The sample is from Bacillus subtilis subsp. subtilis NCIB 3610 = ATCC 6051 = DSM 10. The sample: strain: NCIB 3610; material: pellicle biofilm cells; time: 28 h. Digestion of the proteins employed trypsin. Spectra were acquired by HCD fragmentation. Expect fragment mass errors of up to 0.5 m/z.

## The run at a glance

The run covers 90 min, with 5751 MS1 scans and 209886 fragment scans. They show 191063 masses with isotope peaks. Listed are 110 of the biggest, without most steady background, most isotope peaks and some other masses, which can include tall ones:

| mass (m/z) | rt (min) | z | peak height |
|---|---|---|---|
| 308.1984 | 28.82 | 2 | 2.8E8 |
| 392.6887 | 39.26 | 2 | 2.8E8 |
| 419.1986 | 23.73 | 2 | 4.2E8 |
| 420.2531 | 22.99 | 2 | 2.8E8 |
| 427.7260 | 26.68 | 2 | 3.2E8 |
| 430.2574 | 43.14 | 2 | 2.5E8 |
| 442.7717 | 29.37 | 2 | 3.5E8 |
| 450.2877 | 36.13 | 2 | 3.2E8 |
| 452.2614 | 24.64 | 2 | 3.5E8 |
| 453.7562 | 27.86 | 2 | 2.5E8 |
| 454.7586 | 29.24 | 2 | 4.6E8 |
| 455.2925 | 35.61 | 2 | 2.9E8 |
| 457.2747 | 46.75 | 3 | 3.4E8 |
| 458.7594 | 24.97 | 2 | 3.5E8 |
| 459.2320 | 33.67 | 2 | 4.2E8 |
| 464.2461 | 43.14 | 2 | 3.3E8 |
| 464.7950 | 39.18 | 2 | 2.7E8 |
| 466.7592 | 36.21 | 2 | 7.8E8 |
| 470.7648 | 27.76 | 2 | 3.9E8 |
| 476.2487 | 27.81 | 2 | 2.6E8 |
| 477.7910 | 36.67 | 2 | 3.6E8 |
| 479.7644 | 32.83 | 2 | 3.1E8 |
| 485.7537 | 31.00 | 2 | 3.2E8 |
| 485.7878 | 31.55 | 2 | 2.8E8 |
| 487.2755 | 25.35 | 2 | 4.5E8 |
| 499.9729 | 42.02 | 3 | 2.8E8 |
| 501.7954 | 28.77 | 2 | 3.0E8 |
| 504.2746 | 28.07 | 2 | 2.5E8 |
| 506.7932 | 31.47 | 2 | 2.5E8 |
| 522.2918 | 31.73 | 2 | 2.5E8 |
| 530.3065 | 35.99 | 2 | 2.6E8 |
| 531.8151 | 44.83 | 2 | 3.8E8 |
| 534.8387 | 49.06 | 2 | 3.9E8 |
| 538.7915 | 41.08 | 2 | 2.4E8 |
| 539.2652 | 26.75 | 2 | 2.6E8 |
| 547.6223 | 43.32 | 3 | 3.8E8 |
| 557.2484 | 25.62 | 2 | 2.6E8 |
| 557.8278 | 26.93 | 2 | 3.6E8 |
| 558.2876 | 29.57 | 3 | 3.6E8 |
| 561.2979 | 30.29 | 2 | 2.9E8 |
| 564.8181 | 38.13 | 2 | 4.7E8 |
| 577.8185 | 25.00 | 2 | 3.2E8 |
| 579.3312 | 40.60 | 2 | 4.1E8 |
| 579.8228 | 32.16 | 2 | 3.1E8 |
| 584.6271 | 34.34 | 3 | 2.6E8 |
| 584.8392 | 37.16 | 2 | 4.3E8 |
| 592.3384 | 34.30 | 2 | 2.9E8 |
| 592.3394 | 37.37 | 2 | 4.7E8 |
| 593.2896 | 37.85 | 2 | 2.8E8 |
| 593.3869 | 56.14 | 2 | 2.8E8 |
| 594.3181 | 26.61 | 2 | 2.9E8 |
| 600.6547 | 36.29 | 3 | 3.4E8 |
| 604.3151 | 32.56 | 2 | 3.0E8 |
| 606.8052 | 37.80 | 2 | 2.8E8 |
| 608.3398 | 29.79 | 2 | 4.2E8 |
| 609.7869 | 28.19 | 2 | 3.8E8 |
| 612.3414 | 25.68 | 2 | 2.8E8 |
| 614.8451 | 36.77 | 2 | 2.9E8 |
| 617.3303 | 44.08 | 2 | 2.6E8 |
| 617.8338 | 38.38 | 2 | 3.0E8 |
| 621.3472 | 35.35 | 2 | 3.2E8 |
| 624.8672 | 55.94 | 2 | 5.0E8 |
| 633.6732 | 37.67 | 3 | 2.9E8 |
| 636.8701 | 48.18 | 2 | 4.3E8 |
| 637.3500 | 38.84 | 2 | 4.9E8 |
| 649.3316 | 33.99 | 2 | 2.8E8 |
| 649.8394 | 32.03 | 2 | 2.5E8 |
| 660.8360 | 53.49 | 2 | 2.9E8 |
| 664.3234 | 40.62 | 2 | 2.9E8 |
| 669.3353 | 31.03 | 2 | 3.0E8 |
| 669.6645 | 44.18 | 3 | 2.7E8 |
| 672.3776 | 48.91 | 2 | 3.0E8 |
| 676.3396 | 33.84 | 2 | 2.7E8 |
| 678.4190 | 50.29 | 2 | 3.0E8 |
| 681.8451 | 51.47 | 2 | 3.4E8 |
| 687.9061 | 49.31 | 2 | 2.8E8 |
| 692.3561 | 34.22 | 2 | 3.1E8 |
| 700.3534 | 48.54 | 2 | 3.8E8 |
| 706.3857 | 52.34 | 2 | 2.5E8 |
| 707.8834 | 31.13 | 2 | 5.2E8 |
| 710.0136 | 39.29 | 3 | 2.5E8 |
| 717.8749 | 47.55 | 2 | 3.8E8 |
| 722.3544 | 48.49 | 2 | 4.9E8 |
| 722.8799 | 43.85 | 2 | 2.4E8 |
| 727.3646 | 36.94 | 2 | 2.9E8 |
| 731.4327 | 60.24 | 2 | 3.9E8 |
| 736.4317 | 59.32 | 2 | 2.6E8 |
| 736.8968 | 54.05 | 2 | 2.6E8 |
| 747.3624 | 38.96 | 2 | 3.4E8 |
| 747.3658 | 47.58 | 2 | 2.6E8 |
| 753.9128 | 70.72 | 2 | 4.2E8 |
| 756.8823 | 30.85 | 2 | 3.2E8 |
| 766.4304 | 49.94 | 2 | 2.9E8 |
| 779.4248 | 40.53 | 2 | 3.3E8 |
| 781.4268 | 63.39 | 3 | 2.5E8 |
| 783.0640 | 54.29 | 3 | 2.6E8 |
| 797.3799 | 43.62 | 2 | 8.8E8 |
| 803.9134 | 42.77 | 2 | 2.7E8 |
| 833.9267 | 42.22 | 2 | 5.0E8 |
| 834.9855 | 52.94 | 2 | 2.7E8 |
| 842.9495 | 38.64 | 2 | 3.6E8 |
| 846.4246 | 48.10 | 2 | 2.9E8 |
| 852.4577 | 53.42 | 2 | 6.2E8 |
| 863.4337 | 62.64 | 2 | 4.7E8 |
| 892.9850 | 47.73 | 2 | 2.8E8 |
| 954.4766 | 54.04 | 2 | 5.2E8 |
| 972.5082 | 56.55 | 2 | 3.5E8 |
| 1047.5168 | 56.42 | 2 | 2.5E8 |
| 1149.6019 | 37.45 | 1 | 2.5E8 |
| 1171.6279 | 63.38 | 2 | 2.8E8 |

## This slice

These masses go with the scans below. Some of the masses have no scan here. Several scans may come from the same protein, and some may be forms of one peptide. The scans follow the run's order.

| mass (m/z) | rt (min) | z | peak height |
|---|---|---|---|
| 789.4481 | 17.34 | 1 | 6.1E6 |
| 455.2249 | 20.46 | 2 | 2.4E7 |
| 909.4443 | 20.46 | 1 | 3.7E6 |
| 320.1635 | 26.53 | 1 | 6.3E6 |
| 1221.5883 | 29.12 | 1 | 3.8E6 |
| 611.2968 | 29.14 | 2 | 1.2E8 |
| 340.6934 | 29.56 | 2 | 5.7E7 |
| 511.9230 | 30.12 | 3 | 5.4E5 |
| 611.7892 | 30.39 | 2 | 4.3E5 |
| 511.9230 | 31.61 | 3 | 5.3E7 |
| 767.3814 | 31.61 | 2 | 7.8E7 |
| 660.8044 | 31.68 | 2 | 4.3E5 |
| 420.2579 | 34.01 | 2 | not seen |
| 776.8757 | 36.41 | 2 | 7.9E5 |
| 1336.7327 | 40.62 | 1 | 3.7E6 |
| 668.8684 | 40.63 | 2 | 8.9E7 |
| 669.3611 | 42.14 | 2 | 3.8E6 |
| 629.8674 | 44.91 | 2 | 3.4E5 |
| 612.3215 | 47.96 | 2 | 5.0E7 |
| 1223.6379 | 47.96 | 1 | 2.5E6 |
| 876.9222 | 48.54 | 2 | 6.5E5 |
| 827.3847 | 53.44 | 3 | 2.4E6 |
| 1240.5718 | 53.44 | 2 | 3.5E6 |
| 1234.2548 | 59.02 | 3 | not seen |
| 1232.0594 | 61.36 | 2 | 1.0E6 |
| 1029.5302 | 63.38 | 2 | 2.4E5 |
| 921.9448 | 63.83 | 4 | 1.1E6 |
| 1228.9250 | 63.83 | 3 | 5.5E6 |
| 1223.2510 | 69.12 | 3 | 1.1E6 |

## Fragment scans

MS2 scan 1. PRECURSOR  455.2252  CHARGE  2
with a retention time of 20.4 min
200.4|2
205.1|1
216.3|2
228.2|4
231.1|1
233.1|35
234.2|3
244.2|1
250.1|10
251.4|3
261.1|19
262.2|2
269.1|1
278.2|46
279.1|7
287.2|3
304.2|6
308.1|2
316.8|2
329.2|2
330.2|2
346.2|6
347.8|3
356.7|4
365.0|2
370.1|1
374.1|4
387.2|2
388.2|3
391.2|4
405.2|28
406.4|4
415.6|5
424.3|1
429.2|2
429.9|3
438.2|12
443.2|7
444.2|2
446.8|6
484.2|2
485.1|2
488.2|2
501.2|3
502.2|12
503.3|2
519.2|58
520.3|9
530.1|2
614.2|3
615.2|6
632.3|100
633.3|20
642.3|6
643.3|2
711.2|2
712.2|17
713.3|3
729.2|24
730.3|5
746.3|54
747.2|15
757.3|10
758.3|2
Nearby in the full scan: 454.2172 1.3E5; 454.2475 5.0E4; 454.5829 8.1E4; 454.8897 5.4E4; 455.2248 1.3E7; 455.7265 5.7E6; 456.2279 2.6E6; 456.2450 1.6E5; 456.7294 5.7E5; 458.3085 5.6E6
Matches:
* YNLNTER, 99%
From: Kanosamine-6-phosphate phosphatase (ntdB, O07565)
Interpreted peaks: [(250.1, "a2"), (261.1, "b2-NH3"), (278.2, "b2"), (287.2, "y2-NH3"), (304.2, "y2"), (374.1, "b3-NH3"), (388.2, "y3-NH3"), (391.2, "b3"), (405.2, "y3"), (406.4, "y3 iso1"), (501.2, "y4-H2O"), (502.2, "y4-NH3"), (503.3, "y4-NH3 iso1"), (519.2, "y4"), (520.3, "y4 iso1"), (614.2, "y5-H2O"), (632.3, "y5"), (633.3, "y5 iso1"), (746.3, "y6"), (747.2, "y6 iso1")]

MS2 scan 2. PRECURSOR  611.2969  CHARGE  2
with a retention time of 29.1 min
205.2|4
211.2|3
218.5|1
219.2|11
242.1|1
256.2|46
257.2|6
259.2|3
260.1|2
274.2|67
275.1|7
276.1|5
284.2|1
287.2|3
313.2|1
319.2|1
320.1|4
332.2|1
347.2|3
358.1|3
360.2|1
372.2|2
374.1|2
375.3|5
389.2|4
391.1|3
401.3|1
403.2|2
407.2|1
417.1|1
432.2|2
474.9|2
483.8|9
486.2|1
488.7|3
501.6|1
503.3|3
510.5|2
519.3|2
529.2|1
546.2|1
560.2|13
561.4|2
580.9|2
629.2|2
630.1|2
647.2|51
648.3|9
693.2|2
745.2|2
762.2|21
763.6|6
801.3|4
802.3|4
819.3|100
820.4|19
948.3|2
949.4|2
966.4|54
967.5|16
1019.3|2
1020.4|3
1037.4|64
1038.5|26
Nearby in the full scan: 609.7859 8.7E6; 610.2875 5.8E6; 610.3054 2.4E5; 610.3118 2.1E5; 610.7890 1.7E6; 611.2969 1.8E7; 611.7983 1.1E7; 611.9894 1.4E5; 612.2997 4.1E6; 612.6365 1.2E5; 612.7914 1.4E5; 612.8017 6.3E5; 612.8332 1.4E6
Matches:
* AIAFGDSGNDVR, 99%
From: Kanosamine-6-phosphate phosphatase (ntdB, O07565)
Interpreted peaks: [(256.2, "b3 or y2-H2O"), (274.2, "y2"), (375.3, "a4"), (389.2, "y3"), (483.8, "y9++"), (503.3, "y4"), (519.3, "y10++"), (560.2, "y5"), (647.2, "y6"), (648.3, "y6 iso1"), (762.2, "y7"), (801.3, "y8-H2O"), (819.3, "y8"), (820.4, "y8 iso1"), (949.4, "y9-NH3"), (966.4, "y9"), (967.5, "y9 iso1"), (1020.4, "y10-NH3"), (1037.4, "y10"), (1038.5, "y10 iso1")]

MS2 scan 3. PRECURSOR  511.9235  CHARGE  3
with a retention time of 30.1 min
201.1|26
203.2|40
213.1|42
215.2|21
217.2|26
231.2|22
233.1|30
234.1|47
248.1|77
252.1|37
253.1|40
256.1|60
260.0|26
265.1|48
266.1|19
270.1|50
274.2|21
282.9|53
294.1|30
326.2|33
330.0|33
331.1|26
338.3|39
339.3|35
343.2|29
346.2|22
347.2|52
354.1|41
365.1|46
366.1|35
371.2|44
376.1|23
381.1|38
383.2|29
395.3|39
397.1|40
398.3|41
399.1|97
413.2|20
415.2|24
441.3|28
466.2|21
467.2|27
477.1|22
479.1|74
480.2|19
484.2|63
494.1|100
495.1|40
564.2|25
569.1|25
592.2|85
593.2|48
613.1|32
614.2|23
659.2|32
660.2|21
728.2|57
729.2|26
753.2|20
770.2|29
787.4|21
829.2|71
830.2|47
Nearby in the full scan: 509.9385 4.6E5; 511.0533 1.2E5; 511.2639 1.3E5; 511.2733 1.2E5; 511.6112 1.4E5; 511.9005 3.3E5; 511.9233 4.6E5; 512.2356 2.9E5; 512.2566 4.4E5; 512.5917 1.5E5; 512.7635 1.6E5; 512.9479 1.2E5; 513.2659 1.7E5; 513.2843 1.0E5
Matches:
* NLHNLITDSEYSK, 98%
From: Kanosamine-6-phosphate phosphatase (ntdB, O07565)
Interpreted peaks: [(234.1, "y2"), (365.1, "b3"), (397.1, "y3"), (415.2, "y7++"), (479.1, "b4"), (480.2, "b4 iso1"), (564.2, "a5"), (569.1, "b10++"), (592.2, "b5"), (613.1, "y5"), (728.2, "y6"), (729.2, "y6 iso1")]

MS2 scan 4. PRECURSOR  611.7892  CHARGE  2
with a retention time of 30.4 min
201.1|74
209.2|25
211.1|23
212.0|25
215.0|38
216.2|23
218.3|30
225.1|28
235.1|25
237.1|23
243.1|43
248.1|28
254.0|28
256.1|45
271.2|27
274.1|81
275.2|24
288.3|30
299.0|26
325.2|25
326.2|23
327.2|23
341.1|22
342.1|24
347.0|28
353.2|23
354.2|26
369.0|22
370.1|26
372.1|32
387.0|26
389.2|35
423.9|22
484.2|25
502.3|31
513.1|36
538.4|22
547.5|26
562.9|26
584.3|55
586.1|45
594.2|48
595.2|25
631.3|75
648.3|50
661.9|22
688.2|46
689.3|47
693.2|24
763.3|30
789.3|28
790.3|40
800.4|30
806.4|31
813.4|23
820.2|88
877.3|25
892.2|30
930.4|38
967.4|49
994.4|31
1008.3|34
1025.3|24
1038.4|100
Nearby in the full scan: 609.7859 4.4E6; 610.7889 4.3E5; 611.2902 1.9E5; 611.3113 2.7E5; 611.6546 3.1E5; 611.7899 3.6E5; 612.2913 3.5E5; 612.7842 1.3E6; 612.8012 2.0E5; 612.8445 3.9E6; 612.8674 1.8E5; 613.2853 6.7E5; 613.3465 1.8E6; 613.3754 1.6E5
Relative to scan 2, the neutral mass is about 0.98 Da heavier. The peaks in common include that scan's y2, y3 and y9++.
Matches:
* AIAFGDSGN[Deamidated]DVR, 95%
From: Kanosamine-6-phosphate phosphatase (ntdB, O07565)
Interpreted peaks: [(256.1, "b3"), (274.1, "y2"), (389.2, "y3"), (484.2, "y9++"), (648.3, "y6"), (763.3, "y7"), (820.2, "y8"), (967.4, "y9"), (1038.4, "y10")]

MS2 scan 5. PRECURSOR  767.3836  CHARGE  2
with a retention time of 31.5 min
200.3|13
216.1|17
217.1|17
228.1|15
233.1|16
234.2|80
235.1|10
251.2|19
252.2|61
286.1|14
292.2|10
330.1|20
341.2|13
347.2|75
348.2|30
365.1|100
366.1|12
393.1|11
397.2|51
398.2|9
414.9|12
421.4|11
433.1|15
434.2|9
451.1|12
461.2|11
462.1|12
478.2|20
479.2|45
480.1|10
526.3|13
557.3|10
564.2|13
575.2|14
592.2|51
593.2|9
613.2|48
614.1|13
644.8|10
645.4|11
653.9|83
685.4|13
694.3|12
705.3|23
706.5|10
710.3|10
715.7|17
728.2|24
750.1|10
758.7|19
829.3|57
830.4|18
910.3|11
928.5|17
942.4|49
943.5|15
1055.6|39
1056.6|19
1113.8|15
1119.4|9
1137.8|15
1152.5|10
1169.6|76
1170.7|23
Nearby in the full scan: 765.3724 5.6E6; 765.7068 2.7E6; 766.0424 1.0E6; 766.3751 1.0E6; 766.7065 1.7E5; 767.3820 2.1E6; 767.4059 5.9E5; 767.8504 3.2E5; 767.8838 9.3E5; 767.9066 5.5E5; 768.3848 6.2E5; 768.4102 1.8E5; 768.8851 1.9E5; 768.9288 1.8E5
The same neutral mass as scan 3, at another charge. Recurring here: that scan's b3, b4, b5, y2, y3, y5 and y6.
Matches:
* NLHNLITDSEYSK, 99%
From: Kanosamine-6-phosphate phosphatase (ntdB, O07565)
Interpreted peaks: [(216.1, "y2-H2O"), (217.1, "y2-NH3"), (228.1, "b2"), (234.2, "y2"), (347.2, "b3-H2O"), (365.1, "b3"), (366.1, "b3 iso1"), (397.2, "y3"), (398.2, "y3 iso1"), (451.1, "a4"), (461.2, "b4-H2O"), (462.1, "b4-NH3"), (479.2, "b4"), (480.1, "b4 iso1"), (526.3, "y4"), (564.2, "a5"), (575.2, "b5-NH3"), (592.2, "b5"), (593.2, "b5 iso1"), (613.2, "y5"), (614.1, "y5 iso1"), (653.9, "y11++"), (705.3, "b6"), (706.5, "b6 iso1"), (710.3, "y6-H2O or y12++"), (728.2, "y6"), (829.3, "y7"), (830.4, "y7 iso1"), (942.4, "y8"), (943.5, "y8 iso1"), (1055.6, "y9"), (1056.6, "y9 iso1"), (1119.4, "b10-H2O"), (1152.5, "y10-NH3"), (1169.6, "y10"), (1170.7, "y10 iso1")]

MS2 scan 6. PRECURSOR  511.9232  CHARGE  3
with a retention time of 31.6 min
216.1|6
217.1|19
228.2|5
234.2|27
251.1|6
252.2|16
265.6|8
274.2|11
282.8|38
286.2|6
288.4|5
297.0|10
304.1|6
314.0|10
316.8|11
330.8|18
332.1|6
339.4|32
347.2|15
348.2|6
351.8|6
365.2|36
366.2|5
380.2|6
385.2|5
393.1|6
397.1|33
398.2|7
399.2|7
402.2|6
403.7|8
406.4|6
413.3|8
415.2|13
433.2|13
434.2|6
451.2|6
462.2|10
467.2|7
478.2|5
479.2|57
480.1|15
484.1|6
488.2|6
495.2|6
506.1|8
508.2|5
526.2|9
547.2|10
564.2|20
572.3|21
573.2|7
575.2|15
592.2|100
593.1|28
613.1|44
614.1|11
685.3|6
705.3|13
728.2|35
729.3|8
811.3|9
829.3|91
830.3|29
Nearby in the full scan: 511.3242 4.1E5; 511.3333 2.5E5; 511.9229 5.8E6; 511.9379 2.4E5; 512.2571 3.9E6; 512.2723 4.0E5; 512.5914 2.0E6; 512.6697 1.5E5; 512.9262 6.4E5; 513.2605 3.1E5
The same precursor as scan 3. The peaks in common include scan 3's b4, b5, y2, y3, y5, y6 and y7++.
Matches:
* NLHNLITDSEYSK, 99%
From: Kanosamine-6-phosphate phosphatase (ntdB, O07565)
Interpreted peaks: [(216.1, "y2-H2O"), (228.2, "b2"), (234.2, "y2"), (347.2, "b3-H2O"), (397.1, "y3"), (398.2, "y3 iso1"), (403.7, "b7++"), (415.2, "y7++"), (451.2, "a4"), (479.2, "b4"), (480.1, "b4 iso1"), (506.1, "p-H2O+++"), (508.2, "y4-H2O"), (526.2, "y4"), (564.2, "a5"), (575.2, "b5-NH3"), (592.2, "b5"), (593.1, "b5 iso1"), (613.1, "y5"), (614.1, "y5 iso1"), (705.3, "b6"), (728.2, "y6"), (729.3, "y6 iso1"), (811.3, "y7-H2O"), (829.3, "y7"), (830.3, "y7 iso1")]

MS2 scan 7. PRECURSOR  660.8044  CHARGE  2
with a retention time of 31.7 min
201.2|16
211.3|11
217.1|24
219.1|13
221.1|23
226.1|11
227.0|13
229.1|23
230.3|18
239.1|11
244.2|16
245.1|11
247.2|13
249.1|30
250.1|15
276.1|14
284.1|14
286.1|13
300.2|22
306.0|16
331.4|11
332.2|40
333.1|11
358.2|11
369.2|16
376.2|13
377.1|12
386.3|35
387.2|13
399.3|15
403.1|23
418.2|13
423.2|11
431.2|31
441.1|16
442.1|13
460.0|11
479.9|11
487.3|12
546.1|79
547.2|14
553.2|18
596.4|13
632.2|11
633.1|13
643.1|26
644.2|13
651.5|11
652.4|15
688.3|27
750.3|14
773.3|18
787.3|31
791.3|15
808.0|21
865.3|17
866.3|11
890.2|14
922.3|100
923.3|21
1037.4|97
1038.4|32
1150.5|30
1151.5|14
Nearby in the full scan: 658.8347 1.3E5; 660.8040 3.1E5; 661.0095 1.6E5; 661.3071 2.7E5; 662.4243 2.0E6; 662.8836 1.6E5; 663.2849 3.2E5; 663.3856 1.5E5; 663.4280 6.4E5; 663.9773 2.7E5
Matches:
* VALDGGFDC[Carbamidomethyl]PNR, 99%
From: Uncharacterized protein YtqA (ytqA, O35008)
Interpreted peaks: [(284.1, "b3"), (369.2, "y3-NH3"), (386.3, "y3"), (387.2, "y3 iso1"), (399.3, "b4"), (546.1, "y4"), (547.2, "y4 iso1"), (791.3, "y6-NH3"), (865.3, "y7"), (866.3, "y7 iso1"), (922.3, "y8"), (923.3, "y8 iso1"), (1037.4, "y9"), (1038.4, "y9 iso1"), (1150.5, "y10"), (1151.5, "y10 iso1")]

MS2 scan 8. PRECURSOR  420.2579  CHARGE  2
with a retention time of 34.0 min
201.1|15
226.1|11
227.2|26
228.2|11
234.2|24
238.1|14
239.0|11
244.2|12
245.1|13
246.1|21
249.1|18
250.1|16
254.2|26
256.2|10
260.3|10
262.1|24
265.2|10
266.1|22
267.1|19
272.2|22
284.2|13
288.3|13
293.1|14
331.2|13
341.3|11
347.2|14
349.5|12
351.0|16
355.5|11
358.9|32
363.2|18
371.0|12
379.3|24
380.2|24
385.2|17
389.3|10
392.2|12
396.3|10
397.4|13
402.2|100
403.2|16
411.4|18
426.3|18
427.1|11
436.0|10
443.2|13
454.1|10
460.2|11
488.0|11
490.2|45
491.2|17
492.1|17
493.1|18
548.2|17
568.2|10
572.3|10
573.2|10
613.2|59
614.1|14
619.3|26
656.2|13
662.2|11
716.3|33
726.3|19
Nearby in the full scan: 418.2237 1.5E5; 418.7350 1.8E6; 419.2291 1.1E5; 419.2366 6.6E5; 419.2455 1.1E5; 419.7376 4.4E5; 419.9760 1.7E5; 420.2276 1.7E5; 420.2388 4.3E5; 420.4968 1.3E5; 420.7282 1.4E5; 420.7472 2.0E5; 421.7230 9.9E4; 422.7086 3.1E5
Matches:
* LLGINGPR, 95%
From: DNA polymerase IV 1 (dinB1, P54545)
Interpreted peaks: [(227.2, "b2"), (256.2, "a3"), (266.1, "b3-H2O"), (272.2, "y2"), (284.2, "b3"), (379.3, "b4-H2O"), (411.4, "p-H2O++"), (443.2, "y4"), (568.2, "b6"), (613.2, "y6"), (614.1, "y6 iso1"), (726.3, "y7")]

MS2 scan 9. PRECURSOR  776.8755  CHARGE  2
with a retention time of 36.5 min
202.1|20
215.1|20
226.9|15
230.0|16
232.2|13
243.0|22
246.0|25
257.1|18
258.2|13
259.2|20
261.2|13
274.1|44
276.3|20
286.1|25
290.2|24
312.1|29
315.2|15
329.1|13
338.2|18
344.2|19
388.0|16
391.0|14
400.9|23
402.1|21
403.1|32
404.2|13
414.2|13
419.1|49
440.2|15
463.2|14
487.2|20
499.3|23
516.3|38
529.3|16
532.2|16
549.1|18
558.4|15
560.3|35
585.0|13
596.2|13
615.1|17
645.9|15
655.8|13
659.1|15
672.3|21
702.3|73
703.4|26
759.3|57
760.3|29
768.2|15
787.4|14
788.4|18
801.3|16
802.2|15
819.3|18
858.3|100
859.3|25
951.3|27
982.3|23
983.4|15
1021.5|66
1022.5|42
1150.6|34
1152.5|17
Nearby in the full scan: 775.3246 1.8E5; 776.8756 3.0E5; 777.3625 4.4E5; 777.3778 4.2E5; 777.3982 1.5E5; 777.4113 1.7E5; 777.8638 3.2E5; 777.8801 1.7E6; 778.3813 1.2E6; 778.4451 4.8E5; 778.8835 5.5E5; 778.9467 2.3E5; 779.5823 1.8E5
Matches:
* IC[Carbamidomethyl]EEYGVSVNINR, 99%
From: Kanosamine-6-phosphate phosphatase (ntdB, O07565)
Interpreted peaks: [(246.0, "a2"), (274.1, "b2"), (403.1, "b3"), (516.3, "y4"), (532.2, "b4"), (615.1, "y5"), (702.3, "y6"), (703.4, "y6 iso1"), (801.3, "y7"), (858.3, "y8"), (859.3, "y8 iso1"), (1021.5, "y9"), (1022.5, "y9 iso1"), (1150.6, "y10")]

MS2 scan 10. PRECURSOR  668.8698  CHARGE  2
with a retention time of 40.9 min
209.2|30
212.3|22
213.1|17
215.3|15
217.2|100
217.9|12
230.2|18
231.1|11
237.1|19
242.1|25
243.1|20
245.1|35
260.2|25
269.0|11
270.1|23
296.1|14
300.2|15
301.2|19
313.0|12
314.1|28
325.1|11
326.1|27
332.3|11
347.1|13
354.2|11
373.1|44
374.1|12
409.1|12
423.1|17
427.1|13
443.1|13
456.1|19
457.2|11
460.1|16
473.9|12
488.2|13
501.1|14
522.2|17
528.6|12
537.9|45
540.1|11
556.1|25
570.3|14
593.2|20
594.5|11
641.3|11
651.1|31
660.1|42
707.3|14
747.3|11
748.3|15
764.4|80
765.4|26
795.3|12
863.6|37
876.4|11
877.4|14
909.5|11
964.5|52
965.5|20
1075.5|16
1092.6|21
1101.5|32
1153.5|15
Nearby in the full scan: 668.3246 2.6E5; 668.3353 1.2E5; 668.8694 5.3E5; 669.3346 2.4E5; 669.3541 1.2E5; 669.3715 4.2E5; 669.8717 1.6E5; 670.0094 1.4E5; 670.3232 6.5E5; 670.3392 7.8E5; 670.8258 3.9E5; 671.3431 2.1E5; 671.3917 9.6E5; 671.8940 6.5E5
Matches:
* MLQTVGNGYLLK, 99%
From: Kanosamine-6-phosphate phosphatase (ntdB, O07565)
Interpreted peaks: [(217.2, "a2"), (242.1, "y2-H2O"), (245.1, "b2"), (260.2, "y2"), (354.2, "y6++"), (373.1, "b3 or y3"), (456.1, "b4-H2O"), (537.9, "y10-H2O++"), (593.2, "y5"), (660.1, "p-H2O++"), (707.3, "y6"), (764.4, "y7"), (765.4, "y7 iso1"), (863.6, "y8"), (964.5, "y9 or b9"), (1075.5, "y10-NH3"), (1092.6, "y10")]

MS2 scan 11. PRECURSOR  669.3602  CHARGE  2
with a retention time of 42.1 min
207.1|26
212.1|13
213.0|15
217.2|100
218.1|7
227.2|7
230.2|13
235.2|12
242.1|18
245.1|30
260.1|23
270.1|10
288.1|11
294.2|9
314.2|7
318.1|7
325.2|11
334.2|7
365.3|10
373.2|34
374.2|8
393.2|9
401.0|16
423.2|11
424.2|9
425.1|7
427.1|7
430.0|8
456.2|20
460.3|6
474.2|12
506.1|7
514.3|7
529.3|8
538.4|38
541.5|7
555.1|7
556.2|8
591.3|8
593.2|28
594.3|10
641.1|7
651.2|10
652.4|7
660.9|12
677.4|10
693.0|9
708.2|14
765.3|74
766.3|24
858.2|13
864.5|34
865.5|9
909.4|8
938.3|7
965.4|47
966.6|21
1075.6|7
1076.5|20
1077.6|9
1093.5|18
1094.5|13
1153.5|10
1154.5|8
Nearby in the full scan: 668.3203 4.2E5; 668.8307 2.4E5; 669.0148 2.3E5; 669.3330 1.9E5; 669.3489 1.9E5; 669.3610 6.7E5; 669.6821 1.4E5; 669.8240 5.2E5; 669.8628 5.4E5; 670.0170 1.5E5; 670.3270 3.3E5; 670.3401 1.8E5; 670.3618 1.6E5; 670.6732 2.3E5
Against scan 10, the neutral mass is about 0.98 Da heavier. Recurring here: scan 10's b2, y2 and y5.
Matches:
* MLQTVGN[Deamidated]GYLLK, 75%
* something unlisted, 25%
From: Kanosamine-6-phosphate phosphatase (ntdB, O07565), if the peptide is right
Interpreted peaks: [(217.2, "a2"), (227.2, "b2-H2O"), (242.1, "y2-H2O"), (245.1, "b2"), (260.1, "y2"), (373.2, "y3"), (374.2, "y3 iso1"), (456.2, "b4-H2O"), (474.2, "b4"), (538.4, "y10-H2O++"), (555.1, "b5-H2O"), (556.2, "b5-NH3"), (593.2, "y5"), (594.3, "y5 iso1"), (708.2, "y6"), (765.3, "y7"), (766.3, "y7 iso1"), (864.5, "y8"), (865.5, "y8 iso1"), (965.4, "y9 or b9"), (1075.6, "y10-H2O"), (1076.5, "y10-NH3"), (1077.6, "y10-NH3 iso1"), (1093.5, "y10"), (1094.5, "y10 iso1")]

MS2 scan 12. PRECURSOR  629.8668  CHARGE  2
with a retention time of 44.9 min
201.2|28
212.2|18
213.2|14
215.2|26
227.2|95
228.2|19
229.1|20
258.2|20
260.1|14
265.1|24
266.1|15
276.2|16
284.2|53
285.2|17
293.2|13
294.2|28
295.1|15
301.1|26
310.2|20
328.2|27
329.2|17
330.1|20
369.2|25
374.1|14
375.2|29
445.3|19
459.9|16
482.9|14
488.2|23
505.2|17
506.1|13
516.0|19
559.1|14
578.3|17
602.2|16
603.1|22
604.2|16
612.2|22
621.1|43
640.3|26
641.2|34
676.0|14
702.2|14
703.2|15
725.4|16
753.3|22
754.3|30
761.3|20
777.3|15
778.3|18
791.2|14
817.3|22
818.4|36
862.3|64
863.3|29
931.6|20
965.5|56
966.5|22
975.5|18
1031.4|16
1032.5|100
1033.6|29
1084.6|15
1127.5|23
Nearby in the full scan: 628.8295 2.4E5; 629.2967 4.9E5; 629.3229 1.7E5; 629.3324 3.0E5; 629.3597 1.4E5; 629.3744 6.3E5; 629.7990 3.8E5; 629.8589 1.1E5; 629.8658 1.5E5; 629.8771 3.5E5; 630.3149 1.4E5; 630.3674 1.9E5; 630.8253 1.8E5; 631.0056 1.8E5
Matches:
* LLGITGTDLVEK, 99%
From: DNA polymerase IV 1 (dinB1, P54545)
Interpreted peaks: [(227.2, "b2"), (258.2, "y2-H2O"), (276.2, "y2"), (284.2, "b3"), (369.2, "a4"), (375.2, "y3"), (488.2, "y4"), (603.1, "y5"), (621.1, "p-H2O++"), (761.3, "y7"), (862.3, "y8"), (863.3, "y8 iso1"), (965.5, "b10-H2O"), (966.5, "b10-H2O iso1"), (975.5, "y9"), (1032.5, "y10"), (1033.6, "y10 iso1"), (1127.5, "y11-H2O")]

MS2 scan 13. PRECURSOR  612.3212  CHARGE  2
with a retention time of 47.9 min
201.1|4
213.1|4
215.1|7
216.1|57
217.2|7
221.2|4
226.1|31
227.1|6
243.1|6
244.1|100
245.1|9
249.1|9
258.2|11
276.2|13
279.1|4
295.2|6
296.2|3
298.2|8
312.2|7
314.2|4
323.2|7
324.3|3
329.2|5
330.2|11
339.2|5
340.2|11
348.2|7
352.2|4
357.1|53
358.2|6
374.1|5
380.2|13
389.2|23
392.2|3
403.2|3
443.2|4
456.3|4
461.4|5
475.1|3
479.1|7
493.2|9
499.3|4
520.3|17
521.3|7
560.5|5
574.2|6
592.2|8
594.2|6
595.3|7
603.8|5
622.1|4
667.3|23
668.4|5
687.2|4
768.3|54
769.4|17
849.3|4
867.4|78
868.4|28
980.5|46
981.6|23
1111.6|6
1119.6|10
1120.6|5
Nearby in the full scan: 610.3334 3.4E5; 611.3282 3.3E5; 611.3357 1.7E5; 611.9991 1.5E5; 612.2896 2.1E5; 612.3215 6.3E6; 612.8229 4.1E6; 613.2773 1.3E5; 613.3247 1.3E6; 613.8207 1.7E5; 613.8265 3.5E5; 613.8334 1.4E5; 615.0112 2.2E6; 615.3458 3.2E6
Matches:
* NEIVTFMLEK, 99%
From: Kanosamine-6-phosphate phosphatase (ntdB, O07565)
Interpreted peaks: [(216.1, "a2"), (226.1, "b2-H2O"), (244.1, "b2"), (258.2, "y2-H2O"), (276.2, "y2"), (329.2, "a3"), (339.2, "b3-H2O"), (340.2, "b3-NH3"), (357.1, "b3"), (358.2, "b3 iso1"), (389.2, "y3"), (456.3, "b4"), (520.3, "y4"), (521.3, "y4 iso1"), (667.3, "y5"), (668.4, "y5 iso1"), (768.3, "y6"), (769.4, "y6 iso1"), (849.3, "y7-H2O"), (867.4, "y7"), (868.4, "y7 iso1"), (980.5, "y8"), (981.6, "y8 iso1")]

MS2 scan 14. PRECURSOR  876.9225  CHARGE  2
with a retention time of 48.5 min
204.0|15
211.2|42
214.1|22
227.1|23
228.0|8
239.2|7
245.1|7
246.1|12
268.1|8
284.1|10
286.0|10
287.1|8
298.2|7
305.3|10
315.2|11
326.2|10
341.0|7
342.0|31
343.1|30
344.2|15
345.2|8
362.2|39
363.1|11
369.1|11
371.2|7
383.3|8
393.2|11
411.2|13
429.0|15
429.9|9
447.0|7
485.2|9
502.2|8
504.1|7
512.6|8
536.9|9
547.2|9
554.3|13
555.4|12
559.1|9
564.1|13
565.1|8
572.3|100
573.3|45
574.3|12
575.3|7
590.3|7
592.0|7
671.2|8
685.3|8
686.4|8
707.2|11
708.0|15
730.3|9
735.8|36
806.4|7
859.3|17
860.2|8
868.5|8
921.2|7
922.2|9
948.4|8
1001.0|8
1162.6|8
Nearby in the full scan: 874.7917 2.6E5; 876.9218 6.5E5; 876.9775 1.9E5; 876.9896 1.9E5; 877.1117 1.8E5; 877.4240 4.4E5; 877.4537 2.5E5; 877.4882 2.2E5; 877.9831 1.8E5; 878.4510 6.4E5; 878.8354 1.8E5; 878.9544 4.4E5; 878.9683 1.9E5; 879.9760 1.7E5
Matches:
* PEDSYDVDFIPIGTGK, 99%
From: Kanosamine-6-phosphate phosphatase (ntdB, O07565)
Interpreted peaks: [(204.0, "y2"), (227.1, "b2"), (342.0, "b3"), (362.2, "y4"), (363.1, "y4 iso1"), (411.2, "b4-H2O"), (429.0, "b4"), (554.3, "y6-H2O"), (564.1, "a5"), (572.3, "y6"), (573.3, "y6 iso1"), (592.0, "b5"), (685.3, "y7"), (707.2, "b6"), (806.4, "b7"), (921.2, "b8")]

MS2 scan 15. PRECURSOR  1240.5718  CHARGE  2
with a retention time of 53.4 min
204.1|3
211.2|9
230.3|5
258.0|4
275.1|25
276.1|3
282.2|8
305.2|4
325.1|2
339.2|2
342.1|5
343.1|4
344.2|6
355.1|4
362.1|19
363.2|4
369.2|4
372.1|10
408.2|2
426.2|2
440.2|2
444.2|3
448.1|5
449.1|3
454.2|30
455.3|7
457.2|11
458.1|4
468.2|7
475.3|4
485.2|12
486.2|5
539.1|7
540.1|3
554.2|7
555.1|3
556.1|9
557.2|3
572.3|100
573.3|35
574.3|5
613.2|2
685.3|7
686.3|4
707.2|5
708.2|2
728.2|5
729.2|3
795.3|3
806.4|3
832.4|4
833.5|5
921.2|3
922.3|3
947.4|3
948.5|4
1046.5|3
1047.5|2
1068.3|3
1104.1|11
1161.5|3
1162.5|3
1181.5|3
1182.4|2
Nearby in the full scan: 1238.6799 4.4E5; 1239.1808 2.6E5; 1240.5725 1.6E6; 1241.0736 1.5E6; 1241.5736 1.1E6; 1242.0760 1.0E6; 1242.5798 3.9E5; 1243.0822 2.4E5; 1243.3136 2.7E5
Against scan 14, the neutral mass is about 727.30 Da heavier. Shared peaks include scan 14's y2, y4, y6 and y7.
Matches:
* C[Carbamidomethyl]NPLAGDPEDSYDVDFIPIGTGK, 99%
From: Kanosamine-6-phosphate phosphatase (ntdB, O07565)
Interpreted peaks: [(204.1, "y2"), (258.0, "b2-NH3"), (275.1, "b2"), (305.2, "y3"), (355.1, "b3-NH3"), (362.1, "y4"), (363.2, "y4 iso1"), (372.1, "b3"), (457.2, "a4"), (468.2, "b4-NH3"), (475.3, "y5"), (485.2, "b4"), (486.2, "b4 iso1"), (539.1, "b5-NH3"), (540.1, "b5-NH3 iso1"), (554.2, "y6-H2O"), (555.1, "y6-H2O iso1"), (556.1, "b5"), (557.2, "b5 iso1"), (572.3, "y6"), (573.3, "y6 iso1"), (613.2, "b6"), (685.3, "y7"), (728.2, "b7"), (832.4, "y8"), (947.4, "y9"), (1046.5, "y10"), (1161.5, "y11")]

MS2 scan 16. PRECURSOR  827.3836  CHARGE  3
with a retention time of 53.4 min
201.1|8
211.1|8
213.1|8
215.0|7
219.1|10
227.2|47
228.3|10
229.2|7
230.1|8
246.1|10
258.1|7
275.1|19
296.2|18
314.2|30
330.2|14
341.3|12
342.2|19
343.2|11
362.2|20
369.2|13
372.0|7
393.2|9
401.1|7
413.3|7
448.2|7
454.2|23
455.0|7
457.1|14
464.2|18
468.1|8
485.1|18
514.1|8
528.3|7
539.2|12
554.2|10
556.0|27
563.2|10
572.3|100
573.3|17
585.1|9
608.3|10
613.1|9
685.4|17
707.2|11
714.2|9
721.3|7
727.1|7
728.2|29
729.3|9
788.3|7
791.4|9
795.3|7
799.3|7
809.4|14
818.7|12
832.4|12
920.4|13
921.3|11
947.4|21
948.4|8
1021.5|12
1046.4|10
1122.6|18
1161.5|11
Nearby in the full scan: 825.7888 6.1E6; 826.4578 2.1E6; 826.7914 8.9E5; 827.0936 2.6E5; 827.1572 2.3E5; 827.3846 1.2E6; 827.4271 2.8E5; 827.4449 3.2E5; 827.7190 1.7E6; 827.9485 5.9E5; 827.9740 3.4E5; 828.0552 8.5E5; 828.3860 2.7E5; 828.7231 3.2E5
Same neutral mass as scan 15, in a different charge state and at about the same time. Recurring here: scan 15's b6, b7, y4, y6, y7, y8, y9 and y11.
Matches:
* C[Carbamidomethyl]NPLAGDPEDSYDVDFIPIGTGK, 99%
From: Kanosamine-6-phosphate phosphatase (ntdB, O07565)
Interpreted peaks: [(258.1, "b2-NH3"), (275.1, "b2"), (362.2, "y4"), (372.0, "b3"), (413.3, "b8++"), (457.1, "a4 or y5-H2O"), (468.1, "b4-NH3"), (485.1, "b4"), (539.2, "b5-NH3"), (572.3, "y6"), (573.3, "y6 iso1"), (613.1, "b6"), (685.4, "y7"), (728.2, "b7"), (729.3, "b7 iso1"), (832.4, "y8"), (947.4, "y9"), (948.4, "y9 iso1"), (1161.5, "y11")]

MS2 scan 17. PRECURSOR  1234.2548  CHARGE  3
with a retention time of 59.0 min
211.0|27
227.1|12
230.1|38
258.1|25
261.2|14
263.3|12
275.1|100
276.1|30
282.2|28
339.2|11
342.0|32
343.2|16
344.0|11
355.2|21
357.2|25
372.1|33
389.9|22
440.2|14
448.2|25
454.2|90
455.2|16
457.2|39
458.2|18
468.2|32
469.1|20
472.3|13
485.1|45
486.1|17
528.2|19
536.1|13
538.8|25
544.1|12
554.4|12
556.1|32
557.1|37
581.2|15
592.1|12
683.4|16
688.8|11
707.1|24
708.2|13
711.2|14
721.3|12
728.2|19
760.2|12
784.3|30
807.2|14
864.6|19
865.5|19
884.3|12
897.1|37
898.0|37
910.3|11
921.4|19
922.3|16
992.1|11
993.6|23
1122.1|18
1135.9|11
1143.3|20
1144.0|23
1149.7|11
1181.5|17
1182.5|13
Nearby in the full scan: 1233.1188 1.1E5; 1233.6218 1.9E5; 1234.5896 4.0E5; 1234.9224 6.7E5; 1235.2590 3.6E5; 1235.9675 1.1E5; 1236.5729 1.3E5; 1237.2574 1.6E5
Relative to scan 15, this peptide measures about 1220.61 Da heavier. The peaks in common include scan 15's b2, b3, b4, b5 and b7.
Matches:
* C[Carbamidomethyl]NPLAGDPEDSYDVDFIPIGTGKNEIVTFM[Oxidation]LEK, 90%
From: Kanosamine-6-phosphate phosphatase (ntdB, O07565)
Interpreted peaks: [(258.1, "y2-H2O"), (275.1, "b2"), (276.1, "y2"), (342.0, "y5++"), (372.1, "b3"), (457.2, "a4"), (485.1, "b4"), (486.1, "b4 iso1"), (528.2, "a5"), (536.1, "y4"), (556.1, "b5"), (683.4, "y5"), (711.2, "b7-NH3"), (728.2, "b7"), (784.3, "y6"), (897.1, "y16++"), (992.1, "y26+++")]

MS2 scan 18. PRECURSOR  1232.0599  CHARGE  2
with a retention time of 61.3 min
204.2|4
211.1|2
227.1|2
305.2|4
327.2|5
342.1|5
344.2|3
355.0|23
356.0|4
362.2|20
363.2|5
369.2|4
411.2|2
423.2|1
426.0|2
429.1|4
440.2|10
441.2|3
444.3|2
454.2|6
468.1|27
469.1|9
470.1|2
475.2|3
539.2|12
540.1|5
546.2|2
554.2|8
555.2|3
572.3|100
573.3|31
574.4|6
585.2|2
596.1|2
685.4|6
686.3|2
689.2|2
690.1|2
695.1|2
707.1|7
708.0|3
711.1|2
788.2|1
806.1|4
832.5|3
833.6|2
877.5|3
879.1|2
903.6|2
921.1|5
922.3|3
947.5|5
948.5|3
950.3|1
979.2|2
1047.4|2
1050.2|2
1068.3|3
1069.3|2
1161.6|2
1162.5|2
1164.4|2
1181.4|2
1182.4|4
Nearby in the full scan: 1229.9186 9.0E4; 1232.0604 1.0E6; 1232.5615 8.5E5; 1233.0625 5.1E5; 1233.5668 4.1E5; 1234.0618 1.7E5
Relative to scan 16, the neutral mass is about 17.02 Da lighter. Shared peaks include that scan's y4, y6, y7, y8, y9 and y11. Shifted by that mass: scan 16's b3 to 355.0, b4 to 468.1, b6 to 596.1, b7 to 711.1.
Matches:
* C[Carbamidomethyl]N[Ammonia-loss]PLAGDPEDSYDVDFIPIGTGK, 70%
* something unlisted, 30%
From: Kanosamine-6-phosphate phosphatase (ntdB, O07565), if the peptide is right
Interpreted peaks: [(204.2, "y2"), (305.2, "y3"), (344.2, "y4-H2O"), (355.0, "b3"), (356.0, "b3 iso1"), (362.2, "y4"), (363.2, "y4 iso1"), (440.2, "a4"), (468.1, "b4"), (469.1, "b4 iso1"), (475.2, "y5"), (539.2, "b5"), (540.1, "b5 iso1"), (554.2, "y6-H2O"), (572.3, "y6"), (573.3, "y6 iso1"), (596.1, "b6"), (685.4, "y7"), (686.3, "y7 iso1"), (711.1, "b7"), (832.5, "y8"), (947.5, "y9"), (948.5, "y9 iso1"), (1161.6, "y11"), (1162.5, "y11 iso1")]

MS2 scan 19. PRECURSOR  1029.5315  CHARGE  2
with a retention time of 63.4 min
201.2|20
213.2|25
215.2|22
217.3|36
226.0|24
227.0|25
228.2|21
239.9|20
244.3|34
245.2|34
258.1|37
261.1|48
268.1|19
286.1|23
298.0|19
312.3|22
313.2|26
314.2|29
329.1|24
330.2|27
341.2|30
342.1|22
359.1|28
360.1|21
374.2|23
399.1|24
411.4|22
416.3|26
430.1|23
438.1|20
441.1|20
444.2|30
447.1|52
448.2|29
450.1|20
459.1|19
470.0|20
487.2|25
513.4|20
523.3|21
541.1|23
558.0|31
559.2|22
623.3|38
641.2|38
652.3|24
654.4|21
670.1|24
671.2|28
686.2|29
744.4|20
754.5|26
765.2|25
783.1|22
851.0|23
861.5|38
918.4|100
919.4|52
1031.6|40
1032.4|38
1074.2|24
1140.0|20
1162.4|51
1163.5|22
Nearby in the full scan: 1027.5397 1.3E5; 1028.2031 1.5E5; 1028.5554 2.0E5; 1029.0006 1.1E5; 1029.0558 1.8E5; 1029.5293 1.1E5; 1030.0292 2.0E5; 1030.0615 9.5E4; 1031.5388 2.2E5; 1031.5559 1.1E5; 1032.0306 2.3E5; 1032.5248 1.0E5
Matches:
* ITGDGPIELMIGPMWSVNK, 90%
From: Uncharacterized protein YtqA (ytqA, O35008)
Interpreted peaks: [(215.2, "b2"), (244.3, "a3"), (261.1, "y2"), (359.1, "a4"), (416.3, "a5"), (444.2, "b5"), (447.1, "y4"), (523.3, "b6-H2O"), (541.1, "b6"), (654.4, "b7"), (765.2, "b8-H2O"), (783.1, "b8"), (861.5, "y7"), (918.4, "y8"), (919.4, "y8 iso1"), (1031.6, "y9"), (1162.4, "y10"), (1163.5, "y10 iso1")]

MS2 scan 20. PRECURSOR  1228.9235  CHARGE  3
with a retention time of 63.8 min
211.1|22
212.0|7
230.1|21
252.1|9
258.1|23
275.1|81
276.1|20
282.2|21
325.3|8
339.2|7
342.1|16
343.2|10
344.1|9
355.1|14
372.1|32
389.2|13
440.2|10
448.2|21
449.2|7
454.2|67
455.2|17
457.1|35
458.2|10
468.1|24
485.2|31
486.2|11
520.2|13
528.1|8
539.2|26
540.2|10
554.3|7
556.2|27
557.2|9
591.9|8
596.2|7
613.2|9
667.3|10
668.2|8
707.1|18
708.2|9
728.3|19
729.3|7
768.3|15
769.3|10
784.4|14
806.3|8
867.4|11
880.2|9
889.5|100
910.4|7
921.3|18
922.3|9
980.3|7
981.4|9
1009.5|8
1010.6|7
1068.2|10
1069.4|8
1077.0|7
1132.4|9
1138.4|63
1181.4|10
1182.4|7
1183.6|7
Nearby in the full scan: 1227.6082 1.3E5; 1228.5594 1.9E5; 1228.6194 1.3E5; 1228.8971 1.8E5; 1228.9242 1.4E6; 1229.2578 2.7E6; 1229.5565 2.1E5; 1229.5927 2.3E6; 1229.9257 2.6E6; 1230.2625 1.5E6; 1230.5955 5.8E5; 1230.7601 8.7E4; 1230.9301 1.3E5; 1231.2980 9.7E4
Against scan 17, this peptide measures about 15.99 Da lighter. Shared peaks include scan 17's b2, b3, b4, b5, b7 and y2. Shifted by that mass: scan 17's y4 to 520.2, y5 to 667.3, y6 to 768.3.
Matches:
* C[Carbamidomethyl]NPLAGDPEDSYDVDFIPIGTGKNEIVTFMLEK, 99%
From: Kanosamine-6-phosphate phosphatase (ntdB, O07565)
Interpreted peaks: [(258.1, "y2-H2O or b2-NH3"), (275.1, "b2"), (276.1, "y2"), (355.1, "b3-NH3"), (372.1, "b3"), (389.2, "y3"), (468.1, "b4-NH3"), (485.2, "b4"), (486.2, "b4 iso1"), (520.2, "y4"), (539.2, "b5-NH3"), (540.2, "b5-NH3 iso1"), (556.2, "b5"), (557.2, "b5 iso1"), (596.2, "b6-NH3"), (613.2, "b6"), (667.3, "y5"), (728.3, "b7"), (729.3, "b7 iso1"), (768.3, "y6"), (867.4, "y7"), (1077.0, "y19++")]

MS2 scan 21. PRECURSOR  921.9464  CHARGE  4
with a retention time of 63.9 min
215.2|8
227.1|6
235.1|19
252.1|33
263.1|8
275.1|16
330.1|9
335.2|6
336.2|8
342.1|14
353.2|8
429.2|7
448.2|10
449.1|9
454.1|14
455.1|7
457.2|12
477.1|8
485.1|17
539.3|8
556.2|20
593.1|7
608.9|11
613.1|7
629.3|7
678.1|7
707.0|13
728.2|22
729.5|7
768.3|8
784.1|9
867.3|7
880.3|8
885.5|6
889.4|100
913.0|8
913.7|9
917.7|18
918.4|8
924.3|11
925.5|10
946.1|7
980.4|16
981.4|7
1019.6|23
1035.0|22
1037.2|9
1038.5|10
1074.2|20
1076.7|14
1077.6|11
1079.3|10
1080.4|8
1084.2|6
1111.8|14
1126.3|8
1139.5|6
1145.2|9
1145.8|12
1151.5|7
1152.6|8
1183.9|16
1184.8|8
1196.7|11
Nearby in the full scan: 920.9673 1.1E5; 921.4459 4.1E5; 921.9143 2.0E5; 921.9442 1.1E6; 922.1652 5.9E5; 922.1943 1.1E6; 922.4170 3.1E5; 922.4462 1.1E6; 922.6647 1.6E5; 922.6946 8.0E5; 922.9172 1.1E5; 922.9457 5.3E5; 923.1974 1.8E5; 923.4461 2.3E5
Same neutral mass as scan 20, at another charge and at about the same time. Shared peaks include scan 20's b2, b4, b5, b6, b7, y6, y7 and y19++.
Matches:
* C[Carbamidomethyl]NPLAGDPEDSYDVDFIPIGTGKNEIVTFMLEK, 90%
From: Kanosamine-6-phosphate phosphatase (ntdB, O07565)
Interpreted peaks: [(275.1, "b2"), (485.1, "b4"), (556.2, "b5"), (613.1, "b6"), (728.2, "b7"), (768.3, "y6"), (867.3, "y7"), (889.4, "y16++ or b16-H2O++"), (917.7, "p-H2O++++"), (980.4, "y8"), (981.4, "y8 iso1"), (1076.7, "y19++"), (1126.3, "y20++"), (1183.9, "y21++")]

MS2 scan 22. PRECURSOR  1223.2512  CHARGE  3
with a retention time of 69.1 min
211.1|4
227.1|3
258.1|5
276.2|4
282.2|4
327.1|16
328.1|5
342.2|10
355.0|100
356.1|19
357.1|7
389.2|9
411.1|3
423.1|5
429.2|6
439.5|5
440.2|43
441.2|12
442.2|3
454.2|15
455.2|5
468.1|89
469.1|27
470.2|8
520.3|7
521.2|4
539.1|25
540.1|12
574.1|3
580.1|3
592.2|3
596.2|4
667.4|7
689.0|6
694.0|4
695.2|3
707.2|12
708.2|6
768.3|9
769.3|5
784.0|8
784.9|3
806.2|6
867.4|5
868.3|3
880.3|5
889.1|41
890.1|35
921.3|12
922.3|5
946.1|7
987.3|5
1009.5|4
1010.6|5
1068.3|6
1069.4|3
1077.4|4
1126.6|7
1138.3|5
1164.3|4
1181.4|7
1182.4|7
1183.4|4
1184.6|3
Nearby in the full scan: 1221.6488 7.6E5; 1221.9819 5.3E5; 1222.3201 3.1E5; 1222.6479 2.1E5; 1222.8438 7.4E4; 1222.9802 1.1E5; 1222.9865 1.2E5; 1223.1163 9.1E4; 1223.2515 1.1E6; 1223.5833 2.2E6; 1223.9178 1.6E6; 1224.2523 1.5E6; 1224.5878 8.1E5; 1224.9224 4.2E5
Matches:
* C[Carbamidomethyl]N[Ammonia-loss]PLAGDPEDSYDVDFIPIGTGKNEIVTFMLEK, 40%
* something unlisted, 60%
From: Kanosamine-6-phosphate phosphatase (ntdB, O07565), if the peptide is right
Interpreted peaks: [(276.2, "y2"), (327.1, "a3"), (355.0, "b3"), (356.1, "b3 iso1"), (389.2, "y3"), (440.2, "a4"), (468.1, "b4"), (469.1, "b4 iso1"), (520.3, "y4"), (539.1, "b5"), (540.1, "b5 iso1"), (596.2, "b6"), (768.3, "y6"), (769.3, "y6 iso1"), (784.0, "y14++"), (867.4, "y7"), (868.3, "y7 iso1"), (889.1, "y16++")]

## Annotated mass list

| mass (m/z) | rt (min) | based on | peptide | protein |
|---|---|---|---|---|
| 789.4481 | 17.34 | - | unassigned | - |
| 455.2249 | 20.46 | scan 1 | YNLNTER | ntdB |
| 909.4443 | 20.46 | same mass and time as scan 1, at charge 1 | YNLNTER | ntdB |
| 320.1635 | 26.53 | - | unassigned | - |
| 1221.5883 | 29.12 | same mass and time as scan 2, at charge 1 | AIAFGDSGNDVR | ntdB |
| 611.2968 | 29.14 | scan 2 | AIAFGDSGNDVR | ntdB |
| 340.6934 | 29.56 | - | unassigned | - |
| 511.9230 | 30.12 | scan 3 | NLHNLITDSEYSK | ntdB |
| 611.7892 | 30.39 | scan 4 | AIAFGDSGN[Deamidated]DVR | ntdB |
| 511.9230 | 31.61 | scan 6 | NLHNLITDSEYSK | ntdB |
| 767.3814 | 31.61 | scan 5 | NLHNLITDSEYSK | ntdB |
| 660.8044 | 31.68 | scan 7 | VALDGGFDC[Carbamidomethyl]PNR | ytqA |
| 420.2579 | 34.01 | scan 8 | LLGINGPR | dinB1 |
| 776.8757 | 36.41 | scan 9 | IC[Carbamidomethyl]EEYGVSVNINR | ntdB |
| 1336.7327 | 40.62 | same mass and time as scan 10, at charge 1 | MLQTVGNGYLLK | ntdB |
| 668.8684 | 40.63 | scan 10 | MLQTVGNGYLLK | ntdB |
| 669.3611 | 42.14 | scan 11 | MLQTVGN[Deamidated]GYLLK (uncertain) | ntdB, if the peptide is right |
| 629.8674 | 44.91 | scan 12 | LLGITGTDLVEK | dinB1 |
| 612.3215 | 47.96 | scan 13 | NEIVTFMLEK | ntdB |
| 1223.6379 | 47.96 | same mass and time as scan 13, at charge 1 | NEIVTFMLEK | ntdB |
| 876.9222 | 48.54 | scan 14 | PEDSYDVDFIPIGTGK | ntdB |
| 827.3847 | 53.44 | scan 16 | C[Carbamidomethyl]NPLAGDPEDSYDVDFIPIGTGK | ntdB |
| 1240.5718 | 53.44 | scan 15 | C[Carbamidomethyl]NPLAGDPEDSYDVDFIPIGTGK | ntdB |
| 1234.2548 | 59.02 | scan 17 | C[Carbamidomethyl]NPLAGDPEDSYDVDFIPIGTGKNEIVTFM[Oxidation]LEK | ntdB |
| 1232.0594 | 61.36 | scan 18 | C[Carbamidomethyl]N[Ammonia-loss]PLAGDPEDSYDVDFIPIGTGK (uncertain) | ntdB, if the peptide is right |
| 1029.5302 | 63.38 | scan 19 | ITGDGPIELMIGPMWSVNK | ytqA |
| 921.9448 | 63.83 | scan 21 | C[Carbamidomethyl]NPLAGDPEDSYDVDFIPIGTGKNEIVTFMLEK | ntdB |
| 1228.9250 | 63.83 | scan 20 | C[Carbamidomethyl]NPLAGDPEDSYDVDFIPIGTGKNEIVTFMLEK | ntdB |
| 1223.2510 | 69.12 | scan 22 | C[Carbamidomethyl]N[Ammonia-loss]PLAGDPEDSYDVDFIPIGTGKNEIVTFMLEK (only a guess) | ntdB, if the peptide is right |

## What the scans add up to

- Scans 1, 2, 3, 4, 5, 6, 9, 10, 13, 14, 15, 16, 17, 20 and 21: 9 peptides of Kanosamine-6-phosphate phosphatase (ntdB, O07565). These scans cover residues 174-250 and 258-270 of its 282 residues. Scans 11, 18 and 22 may belong here too.
- Scans 7 and 19: 2 peptides of Uncharacterized protein YtqA (ytqA, O35008). These scans cover residues 34-45 and 273-291 of its 322 residues.
- Scans 8 and 12: 2 peptides of DNA polymerase IV 1 (dinB1, P54545). These scans cover residues 218-225 and 337-348 of its 414 residues.